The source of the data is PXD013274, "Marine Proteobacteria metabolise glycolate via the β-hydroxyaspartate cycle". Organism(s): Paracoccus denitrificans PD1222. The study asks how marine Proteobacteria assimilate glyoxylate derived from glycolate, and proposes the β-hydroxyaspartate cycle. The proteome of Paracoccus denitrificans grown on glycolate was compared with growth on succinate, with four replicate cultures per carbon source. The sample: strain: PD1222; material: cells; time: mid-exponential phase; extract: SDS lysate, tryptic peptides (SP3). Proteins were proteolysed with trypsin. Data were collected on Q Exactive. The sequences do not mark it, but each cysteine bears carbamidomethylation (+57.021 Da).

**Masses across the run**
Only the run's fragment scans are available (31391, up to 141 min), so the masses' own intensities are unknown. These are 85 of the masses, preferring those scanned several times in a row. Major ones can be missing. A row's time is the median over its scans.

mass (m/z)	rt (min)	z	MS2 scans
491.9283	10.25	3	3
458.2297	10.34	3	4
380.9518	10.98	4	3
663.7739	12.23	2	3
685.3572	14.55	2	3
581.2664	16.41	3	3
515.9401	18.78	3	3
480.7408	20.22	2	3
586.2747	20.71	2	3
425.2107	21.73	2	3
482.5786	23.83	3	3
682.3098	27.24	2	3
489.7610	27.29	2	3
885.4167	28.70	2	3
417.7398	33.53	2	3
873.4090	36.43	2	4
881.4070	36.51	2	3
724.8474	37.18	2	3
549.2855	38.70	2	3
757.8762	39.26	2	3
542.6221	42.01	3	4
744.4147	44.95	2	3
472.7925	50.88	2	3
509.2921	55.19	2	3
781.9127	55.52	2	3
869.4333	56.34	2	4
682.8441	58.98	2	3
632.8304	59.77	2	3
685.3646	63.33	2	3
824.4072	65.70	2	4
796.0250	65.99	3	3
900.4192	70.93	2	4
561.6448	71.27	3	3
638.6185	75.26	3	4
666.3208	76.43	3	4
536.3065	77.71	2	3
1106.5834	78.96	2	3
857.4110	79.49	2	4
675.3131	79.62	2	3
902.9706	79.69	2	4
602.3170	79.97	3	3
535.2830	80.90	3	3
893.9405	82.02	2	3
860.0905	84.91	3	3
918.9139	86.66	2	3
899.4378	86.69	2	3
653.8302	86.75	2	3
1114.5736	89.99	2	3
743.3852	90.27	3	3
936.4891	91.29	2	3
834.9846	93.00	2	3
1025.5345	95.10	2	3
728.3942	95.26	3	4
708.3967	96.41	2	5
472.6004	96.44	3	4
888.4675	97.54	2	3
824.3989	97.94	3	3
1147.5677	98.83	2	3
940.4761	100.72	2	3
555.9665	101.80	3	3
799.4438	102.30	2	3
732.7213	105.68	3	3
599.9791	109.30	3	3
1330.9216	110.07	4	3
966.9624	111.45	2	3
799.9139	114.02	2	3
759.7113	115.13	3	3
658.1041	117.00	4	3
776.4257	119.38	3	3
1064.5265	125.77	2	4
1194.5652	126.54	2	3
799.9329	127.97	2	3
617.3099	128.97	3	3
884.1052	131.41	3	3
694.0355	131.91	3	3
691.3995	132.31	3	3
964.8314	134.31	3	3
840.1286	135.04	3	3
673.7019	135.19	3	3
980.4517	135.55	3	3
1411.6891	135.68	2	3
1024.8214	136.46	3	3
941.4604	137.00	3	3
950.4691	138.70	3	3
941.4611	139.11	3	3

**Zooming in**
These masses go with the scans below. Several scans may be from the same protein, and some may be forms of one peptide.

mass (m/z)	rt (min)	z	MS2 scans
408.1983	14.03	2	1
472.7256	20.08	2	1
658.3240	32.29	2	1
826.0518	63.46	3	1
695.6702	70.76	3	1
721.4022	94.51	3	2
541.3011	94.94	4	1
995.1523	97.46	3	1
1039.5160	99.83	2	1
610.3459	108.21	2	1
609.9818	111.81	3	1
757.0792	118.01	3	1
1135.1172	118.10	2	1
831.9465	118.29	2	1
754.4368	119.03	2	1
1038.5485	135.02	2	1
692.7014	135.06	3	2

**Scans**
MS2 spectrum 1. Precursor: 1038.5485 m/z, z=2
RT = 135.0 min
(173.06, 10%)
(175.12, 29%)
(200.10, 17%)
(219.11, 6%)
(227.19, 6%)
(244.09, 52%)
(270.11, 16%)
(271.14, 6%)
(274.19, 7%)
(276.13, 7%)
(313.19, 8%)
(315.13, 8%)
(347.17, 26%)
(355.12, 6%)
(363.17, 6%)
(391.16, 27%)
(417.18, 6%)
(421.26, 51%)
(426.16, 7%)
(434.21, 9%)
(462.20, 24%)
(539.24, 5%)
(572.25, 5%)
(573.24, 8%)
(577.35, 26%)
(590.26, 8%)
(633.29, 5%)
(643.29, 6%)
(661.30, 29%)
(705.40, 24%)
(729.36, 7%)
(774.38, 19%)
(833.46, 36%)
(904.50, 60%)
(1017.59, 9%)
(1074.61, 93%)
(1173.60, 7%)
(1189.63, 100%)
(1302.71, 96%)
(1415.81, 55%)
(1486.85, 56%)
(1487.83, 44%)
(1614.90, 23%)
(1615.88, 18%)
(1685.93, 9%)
Plausible peptides: {"DGAFAQALLDGLAQQGVFVR": "99%"}
Source protein: Aminotransferase (Pden_0652, A1AZS0)
Peak assignments: 173.06 [b2] | 175.12 [y1] | 200.10 [internal AQ] | 219.11 [internal AF] | 244.09 [b3] | 271.14 [internal AQA] | 274.19 [y2] | 276.13 [internal GAF] | 313.19 [internal QAL] | 347.17 [internal FAQ] | 363.17 [a4] | 391.16 [b4] | 421.26 [y3] | 434.21 [a5] | 462.20 [b5] | 572.25 [b6-H2O] | 573.24 [b6-NH3] | 577.35 [y5] | 590.26 [b6] | 643.29 [b7-H2O] | 661.30 [b7] | 705.40 [y6] | 774.38 [b8] | 833.46 [y7] | 904.50 [y8] | 1017.59 [y9] | 1074.61 [y10] | 1189.63 [y11] | 1302.71 [y12] | 1415.81 [y13] | 1486.85 [y14] | 1614.90 [y15] | 1685.93 [y16]

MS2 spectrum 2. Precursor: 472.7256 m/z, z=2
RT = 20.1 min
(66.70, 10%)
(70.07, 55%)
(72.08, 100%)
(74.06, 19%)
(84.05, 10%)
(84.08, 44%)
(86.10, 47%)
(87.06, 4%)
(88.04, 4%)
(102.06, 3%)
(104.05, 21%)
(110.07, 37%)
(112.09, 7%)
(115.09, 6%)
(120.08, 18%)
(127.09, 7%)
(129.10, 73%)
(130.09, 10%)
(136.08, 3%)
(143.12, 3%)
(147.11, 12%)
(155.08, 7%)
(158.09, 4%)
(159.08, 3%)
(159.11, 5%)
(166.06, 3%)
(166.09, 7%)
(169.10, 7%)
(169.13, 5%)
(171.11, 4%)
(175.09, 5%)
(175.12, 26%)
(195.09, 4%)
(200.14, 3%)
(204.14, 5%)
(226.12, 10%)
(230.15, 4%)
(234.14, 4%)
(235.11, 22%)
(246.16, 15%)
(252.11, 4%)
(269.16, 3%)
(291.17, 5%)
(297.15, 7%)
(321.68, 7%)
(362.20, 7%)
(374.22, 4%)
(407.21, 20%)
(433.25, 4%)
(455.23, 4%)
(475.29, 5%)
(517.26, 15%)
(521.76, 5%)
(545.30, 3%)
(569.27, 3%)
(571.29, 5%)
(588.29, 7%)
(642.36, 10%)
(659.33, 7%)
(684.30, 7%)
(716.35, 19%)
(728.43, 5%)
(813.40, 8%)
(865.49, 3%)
Plausible peptides: {"MPGAAPMNR": "99%"}
Source protein: Aminotransferase (Pden_0652, A1AZS0)
Peak assignments: 70.07 [imm. P] | 87.06 [imm. N] | 104.05 [imm. M] | 112.09 [imm. R-NH3] | 158.09 [y1-NH3] | 175.12 [y1] | 226.12 [internal PGA] | 297.15 [internal PGAA] | 407.21 [y8^2] | 517.26 [y4] | 588.29 [y5] | 659.33 [y6] | 716.35 [y7] | 813.40 [y8]

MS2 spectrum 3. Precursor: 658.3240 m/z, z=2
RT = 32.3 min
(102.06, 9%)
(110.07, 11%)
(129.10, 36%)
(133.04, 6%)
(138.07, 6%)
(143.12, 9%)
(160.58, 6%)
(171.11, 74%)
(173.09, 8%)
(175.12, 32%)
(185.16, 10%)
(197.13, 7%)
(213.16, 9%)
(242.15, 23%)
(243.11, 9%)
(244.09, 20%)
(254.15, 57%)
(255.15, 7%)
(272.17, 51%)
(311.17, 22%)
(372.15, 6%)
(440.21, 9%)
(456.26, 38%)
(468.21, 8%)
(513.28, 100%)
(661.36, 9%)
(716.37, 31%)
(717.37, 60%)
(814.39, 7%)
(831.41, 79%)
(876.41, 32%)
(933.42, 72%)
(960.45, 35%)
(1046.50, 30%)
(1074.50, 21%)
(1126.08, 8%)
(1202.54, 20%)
Plausible peptides: {"LGANENGFGPSPR": "99%"}
Source protein: Aminotransferase (Pden_0652, A1AZS0)
Peak assignments: 102.06 [imm. E] | 143.12 [a2] | 171.11 [b2] | 175.12 [y1] | 242.15 [b3] | 243.11 [internal GAN] | 244.09 [internal NE] | 255.15 [y2-NH3] | 272.17 [y2] | 372.15 [internal GANE] | 456.26 [y4] | 468.21 [b5-NH3] | 513.28 [y5] | 717.37 [y7] | 814.39 [y8-NH3] | 831.41 [y8] | 960.45 [y9] | 1074.50 [y10]

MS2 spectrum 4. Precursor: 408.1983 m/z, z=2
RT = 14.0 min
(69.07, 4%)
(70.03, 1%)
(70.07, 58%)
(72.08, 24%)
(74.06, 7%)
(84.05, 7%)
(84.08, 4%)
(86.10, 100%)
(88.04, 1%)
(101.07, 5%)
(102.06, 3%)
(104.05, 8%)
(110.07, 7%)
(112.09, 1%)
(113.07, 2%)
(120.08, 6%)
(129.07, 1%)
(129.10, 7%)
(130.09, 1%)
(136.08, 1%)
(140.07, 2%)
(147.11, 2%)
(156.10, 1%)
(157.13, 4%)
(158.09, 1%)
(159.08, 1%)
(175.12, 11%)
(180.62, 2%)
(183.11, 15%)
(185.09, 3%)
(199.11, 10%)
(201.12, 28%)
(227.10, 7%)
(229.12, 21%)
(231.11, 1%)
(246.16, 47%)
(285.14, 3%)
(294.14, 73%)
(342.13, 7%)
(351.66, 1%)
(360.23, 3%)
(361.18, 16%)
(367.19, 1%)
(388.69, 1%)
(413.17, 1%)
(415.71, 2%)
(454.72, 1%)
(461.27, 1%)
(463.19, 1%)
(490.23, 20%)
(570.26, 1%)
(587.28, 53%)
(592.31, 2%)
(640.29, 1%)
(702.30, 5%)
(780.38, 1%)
Plausible peptides: {"IDPEDAR": "99%"}
Source protein: Aminotransferase (Pden_0652, A1AZS0)
Peak assignments: 70.07 [imm. P] | 84.05 [imm. E-H2O] | 86.10 [imm. L/I] | 88.04 [imm. D] | 102.06 [imm. E] | 112.09 [imm. R-NH3] | 158.09 [y1-NH3] | 175.12 [y1] | 199.11 [internal PE-CO] | 201.12 [a2] | 227.10 [internal PE] | 229.12 [b2] | 246.16 [y2] | 285.14 [y5-H2O^2] | 294.14 [y5^2] | 342.13 [internal DPE] | 351.66 [y6^2] | 361.18 [y3] | 413.17 [internal PEDA] | 490.23 [y4] | 570.26 [y5-NH3] | 587.28 [y5] | 702.30 [y6]

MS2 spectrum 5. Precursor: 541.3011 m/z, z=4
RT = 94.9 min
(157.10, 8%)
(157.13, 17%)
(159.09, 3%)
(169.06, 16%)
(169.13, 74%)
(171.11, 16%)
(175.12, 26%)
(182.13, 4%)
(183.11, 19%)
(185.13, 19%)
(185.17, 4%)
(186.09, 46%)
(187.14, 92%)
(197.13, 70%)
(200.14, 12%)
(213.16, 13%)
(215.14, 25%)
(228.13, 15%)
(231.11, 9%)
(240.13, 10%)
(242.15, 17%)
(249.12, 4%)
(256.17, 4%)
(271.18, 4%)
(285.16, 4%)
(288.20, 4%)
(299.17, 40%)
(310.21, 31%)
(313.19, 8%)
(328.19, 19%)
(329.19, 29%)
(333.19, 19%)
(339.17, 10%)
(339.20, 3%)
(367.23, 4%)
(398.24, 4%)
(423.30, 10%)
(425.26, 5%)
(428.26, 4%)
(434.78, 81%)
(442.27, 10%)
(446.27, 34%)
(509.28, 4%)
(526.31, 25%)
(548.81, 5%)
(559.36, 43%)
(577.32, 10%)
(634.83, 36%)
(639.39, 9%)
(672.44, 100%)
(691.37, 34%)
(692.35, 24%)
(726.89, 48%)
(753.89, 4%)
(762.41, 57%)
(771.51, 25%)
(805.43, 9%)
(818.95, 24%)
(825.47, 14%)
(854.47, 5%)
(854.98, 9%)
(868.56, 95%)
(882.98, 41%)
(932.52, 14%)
Plausible peptides: {"IGQVGALAALGDRDWLTHIR": "99%"}
Source protein: Aminotransferase (Pden_0652, A1AZS0)
Peak assignments: 159.09 [imm. W] | 171.11 [b2] | 175.12 [y1] | 228.13 [internal VGA] | 242.15 [internal GAL] | 256.17 [internal ALA] | 271.18 [a3] | 285.16 [internal GQV] | 288.20 [y2] | 299.17 [b3] | 313.19 [internal GALA] | 398.24 [b4] | 425.26 [y3] | 509.28 [b6-NH3] | 548.81 [y8^2] | 634.83 [y10^2] | 639.39 [b7] | 691.37 [y11^2] | 726.89 [y12^2] | 753.89 [b15-NH3^2] | 762.41 [b15^2] | 818.95 [b16^2] | 825.47 [y6] | 854.47 [y15^2] | 854.98 [y15^2 iso1] | 882.98 [y16^2] | 932.52 [y17^2]
Looks chimeric with: TLPVLLLSAR/2 at m/z 541.85, with 215.14 [b2] | 333.19 [y3] | 446.27 [y4] | 559.36 [y5] | 672.44 [y6] | 771.51 [y7] | 868.56 [y8]

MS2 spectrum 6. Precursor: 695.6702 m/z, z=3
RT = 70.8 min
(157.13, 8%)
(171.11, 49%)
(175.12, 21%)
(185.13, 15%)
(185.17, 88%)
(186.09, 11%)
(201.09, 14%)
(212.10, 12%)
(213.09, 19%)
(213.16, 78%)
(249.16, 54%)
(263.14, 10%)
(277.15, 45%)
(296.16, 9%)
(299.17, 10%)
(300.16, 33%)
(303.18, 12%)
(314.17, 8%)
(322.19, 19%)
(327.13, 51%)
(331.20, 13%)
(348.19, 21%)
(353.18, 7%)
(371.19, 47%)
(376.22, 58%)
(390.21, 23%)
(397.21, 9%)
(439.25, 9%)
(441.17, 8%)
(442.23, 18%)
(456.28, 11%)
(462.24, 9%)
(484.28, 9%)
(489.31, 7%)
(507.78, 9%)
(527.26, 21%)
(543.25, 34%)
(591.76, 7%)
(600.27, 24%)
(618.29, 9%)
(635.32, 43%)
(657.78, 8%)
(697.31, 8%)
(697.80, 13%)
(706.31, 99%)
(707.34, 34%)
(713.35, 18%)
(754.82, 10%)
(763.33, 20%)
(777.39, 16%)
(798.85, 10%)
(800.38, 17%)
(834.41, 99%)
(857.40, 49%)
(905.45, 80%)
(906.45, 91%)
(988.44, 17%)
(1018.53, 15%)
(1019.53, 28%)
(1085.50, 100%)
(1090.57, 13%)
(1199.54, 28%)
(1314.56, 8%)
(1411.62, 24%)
Plausible peptides: {"LVYLANPDNPMGSWHSGAR": "99%"}
Source protein: Aminotransferase (Pden_0652, A1AZS0)
Peak assignments: 157.13 [internal LA-CO] | 175.12 [y1] | 185.13 [internal LA] | 185.17 [a2] | 186.09 [internal AN] | 212.10 [internal NP] | 213.09 [internal PD] | 213.16 [b2] | 249.16 [internal YL-CO] | 263.14 [internal VY] | 277.15 [internal YL] | 299.17 [internal LAN] | 303.18 [y3] | 327.13 [internal NPD] | 348.19 [internal YLA] | 376.22 [b3] | 390.21 [y4] | 441.17 [internal NPDN] | 462.24 [internal YLAN] | 489.31 [b4] | 527.26 [y5] | 543.25 [y10^2] | 591.76 [y11-NH3^2] | 600.27 [y11^2] | 657.78 [y12^2] | 697.31 [y13-H2O^2] | 697.80 [y13-NH3^2] | 706.31 [y13^2] | 713.35 [y6] | 754.82 [y14-NH3^2] | 763.33 [y14^2] | 798.85 [y15^2] | 800.38 [y7] | 857.40 [y8] | 988.44 [y9] | 1085.50 [y10] | 1199.54 [y11] | 1314.56 [y12] | 1411.62 [y13]

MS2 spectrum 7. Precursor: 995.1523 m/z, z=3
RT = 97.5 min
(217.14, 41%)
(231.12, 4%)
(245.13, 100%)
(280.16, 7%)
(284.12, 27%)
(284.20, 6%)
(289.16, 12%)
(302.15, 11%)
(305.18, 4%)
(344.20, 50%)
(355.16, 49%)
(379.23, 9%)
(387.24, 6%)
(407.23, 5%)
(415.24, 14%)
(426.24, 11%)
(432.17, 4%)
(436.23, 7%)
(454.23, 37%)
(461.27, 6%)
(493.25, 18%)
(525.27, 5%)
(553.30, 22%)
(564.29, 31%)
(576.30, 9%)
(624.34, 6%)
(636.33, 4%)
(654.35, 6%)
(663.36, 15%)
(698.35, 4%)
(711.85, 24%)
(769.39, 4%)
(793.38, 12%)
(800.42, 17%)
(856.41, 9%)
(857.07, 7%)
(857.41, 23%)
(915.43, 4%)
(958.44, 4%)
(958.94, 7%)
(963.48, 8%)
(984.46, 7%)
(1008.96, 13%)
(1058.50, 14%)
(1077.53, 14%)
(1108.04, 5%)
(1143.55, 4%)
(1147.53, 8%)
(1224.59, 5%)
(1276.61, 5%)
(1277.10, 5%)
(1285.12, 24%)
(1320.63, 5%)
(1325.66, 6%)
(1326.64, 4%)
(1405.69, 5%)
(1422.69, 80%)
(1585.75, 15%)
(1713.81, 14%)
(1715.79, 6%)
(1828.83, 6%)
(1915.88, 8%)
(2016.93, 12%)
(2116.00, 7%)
Plausible peptides: {"LMVAPGEAVVTSDGAYPTFNYHVAGFGGR": "99%"}
Source protein: Aminotransferase (Pden_0652, A1AZS0)
Peak assignments: 217.14 [a2] | 231.12 [internal MV] | 245.13 [b2] | 284.12 [internal PGE] | 289.16 [y3] | 302.15 [internal MVA] | 344.20 [b3] | 355.16 [internal APGE] | 387.24 [a4] | 415.24 [b4] | 436.23 [y4] | 454.23 [internal PGEAV] | 493.25 [y5] | 553.30 [internal PGEAVV] | 564.29 [y6] | 663.36 [y7] | 698.35 [b7] | 711.85 [y13^2] | 769.39 [b8] | 793.38 [y14^2] | 800.42 [y8] | 857.41 [y16^2] | 958.44 [y18^2] | 958.94 [y18^2 iso1] | 963.48 [y9] | 1008.96 [y19^2] | 1058.50 [y20^2] | 1077.53 [y10] | 1108.04 [y21^2] | 1143.55 [y22^2] | 1224.59 [y11] | 1276.61 [y25-NH3^2] | 1285.12 [y25^2] | 1320.63 [y26^2] | 1422.69 [y13] | 1585.75 [y14] | 1713.81 [y16] | 1828.83 [y17] | 1915.88 [y18] | 2016.93 [y19] | 2116.00 [y20]

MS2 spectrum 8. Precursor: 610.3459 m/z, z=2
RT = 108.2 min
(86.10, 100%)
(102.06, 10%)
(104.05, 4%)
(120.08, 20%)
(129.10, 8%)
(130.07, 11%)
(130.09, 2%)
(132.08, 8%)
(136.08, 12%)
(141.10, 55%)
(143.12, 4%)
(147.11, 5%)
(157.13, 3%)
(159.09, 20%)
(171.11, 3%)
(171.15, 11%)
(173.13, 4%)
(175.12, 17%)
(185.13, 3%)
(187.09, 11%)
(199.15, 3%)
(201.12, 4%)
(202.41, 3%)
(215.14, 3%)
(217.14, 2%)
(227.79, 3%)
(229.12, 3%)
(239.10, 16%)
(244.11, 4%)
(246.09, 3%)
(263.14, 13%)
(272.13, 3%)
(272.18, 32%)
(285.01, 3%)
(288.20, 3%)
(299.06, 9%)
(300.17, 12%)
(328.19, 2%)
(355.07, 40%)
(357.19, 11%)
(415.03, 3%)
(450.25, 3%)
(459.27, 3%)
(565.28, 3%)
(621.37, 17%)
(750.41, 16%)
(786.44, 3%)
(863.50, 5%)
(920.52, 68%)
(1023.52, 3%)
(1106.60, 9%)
Plausible peptides: {"IWGLEGYLLR": "99%"}
Source protein: Phage protein (N4 Gp49/phage Sf6 gene 66) family protein (Pden_3765, A1B8I7)
Peak assignments: 86.10 [imm. L/I] | 102.06 [imm. E] | 136.08 [imm. Y] | 143.12 [internal GL-CO] | 159.09 [imm. W] | 171.11 [internal GL] | 175.12 [y1] | 244.11 [internal WG] | 272.18 [a2] | 288.20 [y2] | 300.17 [b2] | 357.19 [b3] | 621.37 [y5] | 750.41 [y6] | 863.50 [y7] | 920.52 [y8] | 1106.60 [y9]

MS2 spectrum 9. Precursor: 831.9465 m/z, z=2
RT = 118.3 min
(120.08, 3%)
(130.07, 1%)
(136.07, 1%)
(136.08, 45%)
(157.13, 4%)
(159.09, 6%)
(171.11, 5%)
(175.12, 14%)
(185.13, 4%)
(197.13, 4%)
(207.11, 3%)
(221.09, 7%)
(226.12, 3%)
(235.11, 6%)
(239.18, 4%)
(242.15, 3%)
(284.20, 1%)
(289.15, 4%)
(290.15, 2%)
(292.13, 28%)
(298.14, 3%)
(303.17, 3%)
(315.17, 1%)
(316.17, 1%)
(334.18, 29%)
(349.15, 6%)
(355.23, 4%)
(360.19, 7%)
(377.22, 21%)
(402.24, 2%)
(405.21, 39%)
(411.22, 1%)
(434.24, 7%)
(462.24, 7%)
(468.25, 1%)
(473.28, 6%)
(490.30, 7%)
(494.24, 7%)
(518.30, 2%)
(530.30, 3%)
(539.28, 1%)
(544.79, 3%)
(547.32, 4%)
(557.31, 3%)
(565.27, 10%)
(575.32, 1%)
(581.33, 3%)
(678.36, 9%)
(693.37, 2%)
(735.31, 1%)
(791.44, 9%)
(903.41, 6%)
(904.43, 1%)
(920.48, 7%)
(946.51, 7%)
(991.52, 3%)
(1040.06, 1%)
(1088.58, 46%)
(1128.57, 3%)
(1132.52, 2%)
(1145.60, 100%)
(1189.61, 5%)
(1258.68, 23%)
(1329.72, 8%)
Plausible peptides: {"IGYAIGPAELIAGFDR": "99%"}
Source protein: Aminotransferase (Pden_0652, A1AZS0)
Peak assignments: 120.08 [imm. F] | 136.08 [imm. Y] | 157.13 [internal AI-CO] | 171.11 [b2] | 175.12 [y1] | 185.13 [internal AI] | 207.11 [internal YA-CO] | 221.09 [internal GY] | 226.12 [internal GPA] | 235.11 [internal YA] | 242.15 [internal AIG] | 290.15 [y2] | 292.13 [internal GYA] | 298.14 [internal PAE] | 316.17 [b3-H2O] | 334.18 [b3] | 355.23 [internal LIAG] | 377.22 [a4] | 405.21 [b4] | 411.22 [internal PAEL] | 490.30 [a5] | 494.24 [y4] | 518.30 [b5] | 544.79 [y10^2] | 547.32 [a6] | 557.31 [b6-H2O] | 565.27 [y5] | 575.32 [b6] | 678.36 [y6] | 791.44 [y7] | 920.48 [y8] | 991.52 [y9] | 1088.58 [y10] | 1128.57 [y11-NH3] | 1145.60 [y11] | 1258.68 [y12] | 1329.72 [y13]

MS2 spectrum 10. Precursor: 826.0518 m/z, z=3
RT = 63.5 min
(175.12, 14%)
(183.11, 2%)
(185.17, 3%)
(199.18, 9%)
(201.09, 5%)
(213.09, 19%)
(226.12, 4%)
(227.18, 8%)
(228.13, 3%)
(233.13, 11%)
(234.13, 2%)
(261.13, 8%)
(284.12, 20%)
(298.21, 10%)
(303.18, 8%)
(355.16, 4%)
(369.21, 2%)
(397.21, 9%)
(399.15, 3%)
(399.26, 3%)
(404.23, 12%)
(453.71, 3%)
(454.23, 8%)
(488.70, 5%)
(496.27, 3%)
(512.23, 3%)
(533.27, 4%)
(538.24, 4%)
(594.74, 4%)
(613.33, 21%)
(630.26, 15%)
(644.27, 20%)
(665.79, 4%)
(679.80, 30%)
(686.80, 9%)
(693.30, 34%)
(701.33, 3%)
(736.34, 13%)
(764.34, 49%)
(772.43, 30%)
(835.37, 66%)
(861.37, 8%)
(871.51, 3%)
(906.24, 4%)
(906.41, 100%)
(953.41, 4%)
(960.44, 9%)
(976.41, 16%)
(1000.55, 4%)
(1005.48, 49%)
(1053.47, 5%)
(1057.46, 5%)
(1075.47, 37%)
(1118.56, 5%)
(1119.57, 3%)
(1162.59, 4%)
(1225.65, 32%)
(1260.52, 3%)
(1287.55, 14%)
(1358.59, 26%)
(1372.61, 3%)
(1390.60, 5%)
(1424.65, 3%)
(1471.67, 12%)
Plausible peptides: {"VPYREDAEDPDALVAAACETGAR": "99%"}
Source protein: Aminotransferase (Pden_0652, A1AZS0)
Peak assignments: 175.12 [y1] | 201.09 [internal AE] | 213.09 [internal DP] | 284.12 [internal PDA] | 303.18 [y3] | 397.21 [internal PDAL] | 399.15 [internal DPDA] | 404.23 [y4] | 453.71 [y9^2] | 533.27 [y5] | 538.24 [b9^2] | 644.27 [b11^2] | 679.80 [b12^2] | 693.30 [y6] | 701.33 [y14^2] | 736.34 [b13^2] | 764.34 [y7] | 835.37 [y8] | 906.41 [y9] | 960.44 [b8] | 1005.48 [y10] | 1057.46 [b9-H2O] | 1075.47 [b9] | 1118.56 [y11] | 1287.55 [b11] | 1358.59 [b12] | 1471.67 [b13]

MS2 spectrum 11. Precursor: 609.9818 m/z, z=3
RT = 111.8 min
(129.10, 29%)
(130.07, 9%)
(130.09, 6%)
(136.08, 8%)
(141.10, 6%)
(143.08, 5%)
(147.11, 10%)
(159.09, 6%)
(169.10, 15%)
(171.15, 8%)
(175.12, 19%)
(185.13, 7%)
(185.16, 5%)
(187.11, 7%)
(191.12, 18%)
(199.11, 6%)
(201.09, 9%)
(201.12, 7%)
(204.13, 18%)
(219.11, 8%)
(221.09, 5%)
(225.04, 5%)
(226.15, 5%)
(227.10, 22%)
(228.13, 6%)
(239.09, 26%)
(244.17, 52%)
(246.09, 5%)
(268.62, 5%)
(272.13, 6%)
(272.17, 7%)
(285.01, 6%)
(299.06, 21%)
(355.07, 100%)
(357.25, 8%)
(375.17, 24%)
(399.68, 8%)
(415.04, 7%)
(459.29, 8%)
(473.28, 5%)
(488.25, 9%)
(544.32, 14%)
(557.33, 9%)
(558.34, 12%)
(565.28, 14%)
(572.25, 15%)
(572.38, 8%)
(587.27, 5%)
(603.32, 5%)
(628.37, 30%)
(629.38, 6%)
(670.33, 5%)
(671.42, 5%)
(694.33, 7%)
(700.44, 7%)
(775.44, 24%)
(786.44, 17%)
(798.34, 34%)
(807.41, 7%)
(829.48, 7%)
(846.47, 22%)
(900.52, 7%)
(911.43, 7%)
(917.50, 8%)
Plausible peptides: {"VSCGPAPELAAFAEALPK": "99%"}
Source protein: Aminotransferase (Pden_0652, A1AZS0)
Peak assignments: 129.10 [y1-H2O] | 130.09 [y1-NH3] | 147.11 [y1] | 169.10 [b2-H2O] | 187.11 [b2] | 226.15 [y2-H2O] | 244.17 [y2] | 272.13 [internal AEA] | 357.25 [y3] | 557.33 [y5] | 572.25 [b6] | 628.37 [y6] | 775.44 [y7] | 798.34 [b8] | 846.47 [y8] | 911.43 [b9] | 917.50 [y9]
Looks chimeric with: M[Oxidation]NLIAQLEAEQIAALGK/3 at m/z 610.33, with 204.13 [y2] | 375.17 [b3] | 488.25 [b4] | 572.38 [y6] | 829.48 [y8] | 900.52 [y9]

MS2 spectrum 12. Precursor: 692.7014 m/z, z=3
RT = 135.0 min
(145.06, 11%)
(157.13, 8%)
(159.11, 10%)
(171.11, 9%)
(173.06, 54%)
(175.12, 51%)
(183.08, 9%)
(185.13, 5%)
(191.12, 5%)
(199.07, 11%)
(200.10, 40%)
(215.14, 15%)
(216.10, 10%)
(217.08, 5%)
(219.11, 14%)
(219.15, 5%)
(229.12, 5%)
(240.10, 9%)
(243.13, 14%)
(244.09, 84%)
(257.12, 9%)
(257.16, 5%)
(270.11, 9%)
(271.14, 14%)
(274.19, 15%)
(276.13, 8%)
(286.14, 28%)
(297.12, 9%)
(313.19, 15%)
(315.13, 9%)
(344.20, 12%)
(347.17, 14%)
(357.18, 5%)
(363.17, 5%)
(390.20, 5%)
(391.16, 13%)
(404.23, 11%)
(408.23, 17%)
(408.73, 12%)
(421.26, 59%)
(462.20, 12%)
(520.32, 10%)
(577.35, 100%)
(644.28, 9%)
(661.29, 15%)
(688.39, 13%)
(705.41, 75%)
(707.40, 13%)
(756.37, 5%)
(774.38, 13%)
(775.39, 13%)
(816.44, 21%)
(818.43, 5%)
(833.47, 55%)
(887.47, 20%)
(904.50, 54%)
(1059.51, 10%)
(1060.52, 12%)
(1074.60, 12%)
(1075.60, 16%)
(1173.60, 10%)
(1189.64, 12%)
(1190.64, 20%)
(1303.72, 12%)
The same neutral mass as scan 1, at another charge and at about the same time. Shared peaks include that scan's y2, y3, y5, y6, y7, y8, y10 and y11.
Plausible peptides: {"DGAFAQALLDGLAQQGVFVR": "99%"}
Source protein: Aminotransferase (Pden_0652, A1AZS0)
Peak assignments: 145.06 [a2] | 157.13 [internal AL-CO] | 171.11 [internal GL] | 173.06 [b2] | 175.12 [y1] | 185.13 [internal AL] | 191.12 [internal AF-CO] | 200.10 [internal AQ] | 216.10 [a3] | 219.11 [internal AF] | 229.12 [internal LD] | 244.09 [b3] | 257.12 [internal QQ] | 257.16 [y2-NH3] | 271.14 [internal AQA] | 274.19 [y2] | 276.13 [internal GAF] | 286.14 [internal LDG] | 313.19 [internal QAL] | 347.17 [internal FAQ] | 357.18 [internal DGLA] | 363.17 [a4] | 391.16 [b4] | 404.23 [y3-NH3] | 421.26 [y3] | 462.20 [b5] | 520.32 [y4] | 577.35 [y5] | 661.29 [b7] | 705.41 [y6] | 756.37 [b8-H2O] | 774.38 [b8] | 816.44 [y7-NH3] | 833.47 [y7] | 887.47 [b9] | 904.50 [y8] | 1059.51 [b11] | 1060.52 [b11 iso1] | 1074.60 [y10] | 1075.60 [y10 iso1] | 1189.64 [y11]

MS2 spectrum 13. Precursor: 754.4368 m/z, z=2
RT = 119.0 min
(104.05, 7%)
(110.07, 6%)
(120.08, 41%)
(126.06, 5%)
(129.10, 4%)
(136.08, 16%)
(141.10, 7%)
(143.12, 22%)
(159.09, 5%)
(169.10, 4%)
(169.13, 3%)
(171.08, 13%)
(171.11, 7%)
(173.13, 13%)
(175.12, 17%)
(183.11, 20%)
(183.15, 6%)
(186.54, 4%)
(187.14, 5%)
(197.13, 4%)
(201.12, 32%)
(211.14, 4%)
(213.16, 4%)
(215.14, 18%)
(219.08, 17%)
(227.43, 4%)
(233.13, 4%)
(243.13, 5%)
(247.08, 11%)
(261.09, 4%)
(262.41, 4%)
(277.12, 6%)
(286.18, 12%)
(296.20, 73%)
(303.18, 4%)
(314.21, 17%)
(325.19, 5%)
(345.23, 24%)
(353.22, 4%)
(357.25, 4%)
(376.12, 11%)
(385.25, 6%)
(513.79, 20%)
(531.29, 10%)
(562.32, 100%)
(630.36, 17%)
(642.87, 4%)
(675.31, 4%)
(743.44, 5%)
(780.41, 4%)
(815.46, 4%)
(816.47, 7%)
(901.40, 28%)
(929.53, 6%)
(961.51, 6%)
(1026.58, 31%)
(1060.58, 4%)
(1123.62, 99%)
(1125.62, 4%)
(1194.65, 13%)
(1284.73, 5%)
Plausible peptides: {"VTLAPPWLVADLGR": "99%"}
Source protein: Adenosylcobinamide amidohydrolase (Pden_4761, A1BBC8)
Peak assignments: 141.10 [internal AP-CO] | 143.12 [internal VA-CO] | 159.09 [imm. W] | 169.10 [internal AP] | 171.11 [internal VA] | 173.13 [a2] | 175.12 [y1] | 183.11 [b2-H2O] | 187.14 [internal TL-CO] | 197.13 [internal TL-H2O] | 201.12 [b2] | 213.16 [internal LV] | 215.14 [internal TL] | 286.18 [internal TLA] | 296.20 [b3-H2O] | 314.21 [b3] | 345.23 [y3] | 357.25 [a4] | 385.25 [b4] | 513.79 [y9^2] | 531.29 [y5] | 562.32 [y10^2] | 630.36 [y6] | 743.44 [y7] | 929.53 [y8] | 1026.58 [y9] | 1123.62 [y10]

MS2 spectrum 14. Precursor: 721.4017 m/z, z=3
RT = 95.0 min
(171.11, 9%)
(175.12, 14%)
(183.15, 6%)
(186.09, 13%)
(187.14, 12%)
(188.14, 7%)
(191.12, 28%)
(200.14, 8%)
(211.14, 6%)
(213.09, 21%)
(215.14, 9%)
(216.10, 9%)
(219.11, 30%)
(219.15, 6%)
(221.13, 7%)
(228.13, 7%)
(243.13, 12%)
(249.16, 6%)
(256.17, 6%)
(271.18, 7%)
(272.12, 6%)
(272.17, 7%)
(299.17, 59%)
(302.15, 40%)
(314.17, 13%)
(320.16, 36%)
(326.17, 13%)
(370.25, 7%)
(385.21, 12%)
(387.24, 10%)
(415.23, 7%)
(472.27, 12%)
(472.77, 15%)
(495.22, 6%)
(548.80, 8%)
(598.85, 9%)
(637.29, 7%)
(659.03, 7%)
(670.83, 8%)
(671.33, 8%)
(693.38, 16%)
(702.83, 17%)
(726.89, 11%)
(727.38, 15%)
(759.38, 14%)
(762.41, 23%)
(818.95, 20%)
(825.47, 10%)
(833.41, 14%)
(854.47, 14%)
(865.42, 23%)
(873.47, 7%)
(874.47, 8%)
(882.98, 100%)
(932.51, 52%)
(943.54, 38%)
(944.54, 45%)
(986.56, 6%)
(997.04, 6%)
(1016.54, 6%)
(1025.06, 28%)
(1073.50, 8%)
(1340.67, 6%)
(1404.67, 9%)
The same neutral mass as scan 5, in a different charge state and at about the same time. The peaks in common include scan 5's b16^2, y1, y6, y8^2, y12^2, y15^2, y16^2 and y17^2.
Plausible peptides: {"IGQVGALAALGDRDWLTHIR": "99%"}
Source protein: Aminotransferase (Pden_0652, A1AZS0)
Peak assignments: 171.11 [b2] | 175.12 [y1] | 228.13 [internal VGA] | 256.17 [internal ALA] | 271.18 [a3] | 299.17 [b3] | 548.80 [y8^2] | 726.89 [y12^2] | 762.41 [b15^2] | 818.95 [b16^2] | 825.47 [y6] | 854.47 [y15^2] | 874.47 [y16-NH3^2] | 882.98 [y16^2] | 932.51 [y17^2] | 1016.54 [y19-NH3^2] | 1025.06 [y19^2]

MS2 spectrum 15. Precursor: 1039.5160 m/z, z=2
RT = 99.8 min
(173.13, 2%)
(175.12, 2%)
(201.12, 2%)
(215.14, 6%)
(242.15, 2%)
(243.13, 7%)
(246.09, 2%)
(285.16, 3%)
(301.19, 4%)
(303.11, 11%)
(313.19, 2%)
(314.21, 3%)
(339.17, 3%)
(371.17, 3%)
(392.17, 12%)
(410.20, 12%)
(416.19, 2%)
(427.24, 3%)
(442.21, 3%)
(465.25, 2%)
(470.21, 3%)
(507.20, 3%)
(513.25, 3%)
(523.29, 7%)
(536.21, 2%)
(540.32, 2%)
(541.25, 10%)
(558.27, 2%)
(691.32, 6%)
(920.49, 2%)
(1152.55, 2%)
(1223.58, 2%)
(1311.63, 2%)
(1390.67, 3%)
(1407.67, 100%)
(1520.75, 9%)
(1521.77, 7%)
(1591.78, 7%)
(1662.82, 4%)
Plausible peptides: {"MNGLAALPSATNFVAIDCGR": "99%"}
Source protein: Aminotransferase (Pden_0652, A1AZS0)
Peak assignments: 175.12 [y1] | 242.15 [internal GLA] | 246.09 [b2] | 285.16 [internal NGL] | 303.11 [b3] | 313.19 [internal GLAA] | 392.17 [y3] | 416.19 [b4] | 470.21 [b5-NH3] | 507.20 [y4] | 541.25 [b6-NH3] | 558.27 [b6] | 691.32 [y6] | 1152.55 [y10] | 1223.58 [y11] | 1407.67 [y13] | 1520.75 [y14] | 1591.78 [y15] | 1662.82 [y16]

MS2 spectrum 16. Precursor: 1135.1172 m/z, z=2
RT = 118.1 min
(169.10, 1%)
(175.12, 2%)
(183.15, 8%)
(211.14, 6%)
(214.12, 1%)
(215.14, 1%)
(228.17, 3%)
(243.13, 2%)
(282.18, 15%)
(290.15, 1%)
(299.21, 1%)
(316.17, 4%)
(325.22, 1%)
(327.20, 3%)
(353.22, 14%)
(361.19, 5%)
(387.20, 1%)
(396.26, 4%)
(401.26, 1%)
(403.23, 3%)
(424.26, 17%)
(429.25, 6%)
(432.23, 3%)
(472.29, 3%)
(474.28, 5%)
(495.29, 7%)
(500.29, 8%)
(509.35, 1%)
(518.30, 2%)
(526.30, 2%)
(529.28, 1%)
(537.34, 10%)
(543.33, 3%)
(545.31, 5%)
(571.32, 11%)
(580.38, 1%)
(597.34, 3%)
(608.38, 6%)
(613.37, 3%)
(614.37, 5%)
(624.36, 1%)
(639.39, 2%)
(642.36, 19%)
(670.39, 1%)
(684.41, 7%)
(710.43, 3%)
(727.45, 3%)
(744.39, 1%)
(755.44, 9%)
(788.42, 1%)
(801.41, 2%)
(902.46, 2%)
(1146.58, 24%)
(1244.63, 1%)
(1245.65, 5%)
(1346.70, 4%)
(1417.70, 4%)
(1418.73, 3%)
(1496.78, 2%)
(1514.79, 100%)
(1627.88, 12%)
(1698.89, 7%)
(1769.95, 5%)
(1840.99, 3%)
Plausible peptides: {"FAPIAAALPATVPFTGPETLER": "99%"}
Source protein: Aminotransferase (Pden_0652, A1AZS0)
Peak assignments: 169.10 [internal AP] | 175.12 [y1] | 183.15 [internal PI-CO] | 211.14 [internal PI] | 214.12 [internal AAA] | 215.14 [internal TL] | 243.13 [internal LE] | 282.18 [internal API] | 316.17 [b3] | 327.20 [internal IAAA] | 353.22 [internal APIA] | 401.26 [a4] | 424.26 [internal PIAAA] | 429.25 [b4] | 472.29 [a5] | 500.29 [b5] | 518.30 [y4] | 537.34 [internal PIAAAL] | 543.33 [a6] | 571.32 [b6] | 614.37 [a7] | 624.36 [b7-H2O] | 642.36 [b7] | 727.45 [a8] | 744.39 [y6] | 755.44 [b8] | 801.41 [y7] | 902.46 [y8] | 1146.58 [y10] | 1245.65 [y11] | 1346.70 [y12] | 1496.78 [y14-H2O] | 1514.79 [y14] | 1627.88 [y15] | 1698.89 [y16] | 1769.95 [y17] | 1840.99 [y18]

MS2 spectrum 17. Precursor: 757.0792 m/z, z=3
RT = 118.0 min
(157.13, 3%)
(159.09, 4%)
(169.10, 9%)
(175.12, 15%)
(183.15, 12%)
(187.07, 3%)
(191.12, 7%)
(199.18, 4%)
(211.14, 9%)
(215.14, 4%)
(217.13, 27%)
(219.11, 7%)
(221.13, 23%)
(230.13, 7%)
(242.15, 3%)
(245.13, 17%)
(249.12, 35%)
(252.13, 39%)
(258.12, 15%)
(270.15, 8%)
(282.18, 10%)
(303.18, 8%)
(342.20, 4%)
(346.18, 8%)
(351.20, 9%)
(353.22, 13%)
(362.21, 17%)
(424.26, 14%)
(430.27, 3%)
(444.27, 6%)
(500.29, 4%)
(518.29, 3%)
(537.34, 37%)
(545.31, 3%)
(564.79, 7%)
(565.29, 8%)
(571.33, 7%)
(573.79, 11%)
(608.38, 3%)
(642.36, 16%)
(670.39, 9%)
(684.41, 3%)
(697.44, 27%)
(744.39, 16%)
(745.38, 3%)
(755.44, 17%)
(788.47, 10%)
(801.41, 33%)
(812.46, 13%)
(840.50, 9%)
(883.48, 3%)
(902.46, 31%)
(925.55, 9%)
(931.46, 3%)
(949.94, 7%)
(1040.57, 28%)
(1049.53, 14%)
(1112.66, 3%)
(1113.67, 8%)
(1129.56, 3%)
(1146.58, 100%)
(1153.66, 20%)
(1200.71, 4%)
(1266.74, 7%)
The same neutral mass as scan 16, at another charge and at about the same time. Recurring here: scan 16's b7, b8, y1, y4, y6, y7, y8 and y10.
Plausible peptides: {"FAPIAAALPATVPFTGPETLER": "99%"}
Source protein: Aminotransferase (Pden_0652, A1AZS0)
Peak assignments: 175.12 [y1] | 191.12 [a2] | 219.11 [b2] | 252.13 [internal PAT-H2O] | 270.15 [internal PAT] | 282.18 [internal API] | 346.18 [internal PFT] | 353.22 [internal APIA] | 424.26 [internal PIAAA] | 500.29 [b5] | 518.29 [y4] | 537.34 [internal PIAAAL] | 564.79 [y10-H2O^2] | 565.29 [y10-H2O^2 iso1] | 571.33 [b6] | 573.79 [y10^2] | 642.36 [b7] | 744.39 [y6] | 755.44 [b8] | 801.41 [y7] | 902.46 [y8] | 1049.53 [y9] | 1129.56 [y10-NH3] | 1146.58 [y10]
Looks chimeric with: TFIIDIDPAVALAR/2 at m/z 757.93, with 249.12 [b2] | 362.21 [b3] | 430.27 [y4] | 697.44 [y7] | 812.46 [y8] | 925.55 [y9] | 1040.57 [y10] | 1153.66 [y11] | 1266.74 [y12]

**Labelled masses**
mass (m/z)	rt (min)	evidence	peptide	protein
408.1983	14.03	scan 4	IDPEDAR	Aminotransferase (A1AZS0)
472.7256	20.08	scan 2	MPGAAPMNR	Aminotransferase (A1AZS0)
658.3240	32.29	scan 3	LGANENGFGPSPR	Aminotransferase (A1AZS0)
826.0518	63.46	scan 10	VPYREDAEDPDALVAAACETGAR	Aminotransferase (A1AZS0)
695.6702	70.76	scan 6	LVYLANPDNPMGSWHSGAR	Aminotransferase (A1AZS0)
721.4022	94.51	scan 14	IGQVGALAALGDRDWLTHIR	Aminotransferase (A1AZS0)
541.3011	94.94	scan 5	IGQVGALAALGDRDWLTHIR	Aminotransferase (A1AZS0)
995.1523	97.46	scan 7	LMVAPGEAVVTSDGAYPTFNYHVAGFGGR	Aminotransferase (A1AZS0)
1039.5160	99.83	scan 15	MNGLAALPSATNFVAIDCGR	Aminotransferase (A1AZS0)
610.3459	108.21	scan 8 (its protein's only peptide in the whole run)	IWGLEGYLLR	Phage protein (N4 Gp49/phage Sf6 gene 66) family protein (A1B8I7) (rests on one peptide)
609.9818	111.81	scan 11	VSCGPAPELAAFAEALPK	Aminotransferase (A1AZS0)
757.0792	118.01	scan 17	FAPIAAALPATVPFTGPETLER	Aminotransferase (A1AZS0)
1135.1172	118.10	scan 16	FAPIAAALPATVPFTGPETLER	Aminotransferase (A1AZS0)
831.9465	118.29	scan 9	IGYAIGPAELIAGFDR	Aminotransferase (A1AZS0)
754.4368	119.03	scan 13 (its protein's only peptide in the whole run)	VTLAPPWLVADLGR	Adenosylcobinamide amidohydrolase (A1BBC8) (rests on one peptide)
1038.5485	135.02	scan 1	DGAFAQALLDGLAQQGVFVR	Aminotransferase (A1AZS0)
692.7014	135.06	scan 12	DGAFAQALLDGLAQQGVFVR	Aminotransferase (A1AZS0)

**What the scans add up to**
- Scans 1, 2, 3, 4, 5, 6, 7, 9, 10, 11, 12, 14, 15, 16 and 17: 12 peptides of Aminotransferase (Pden_0652, A1AZS0). These scans cover residues 20-41, 51-63, 117-145, 149-190, 222-228, 246-261, 271-290, 306-354 and 358-375 of its 381 residues.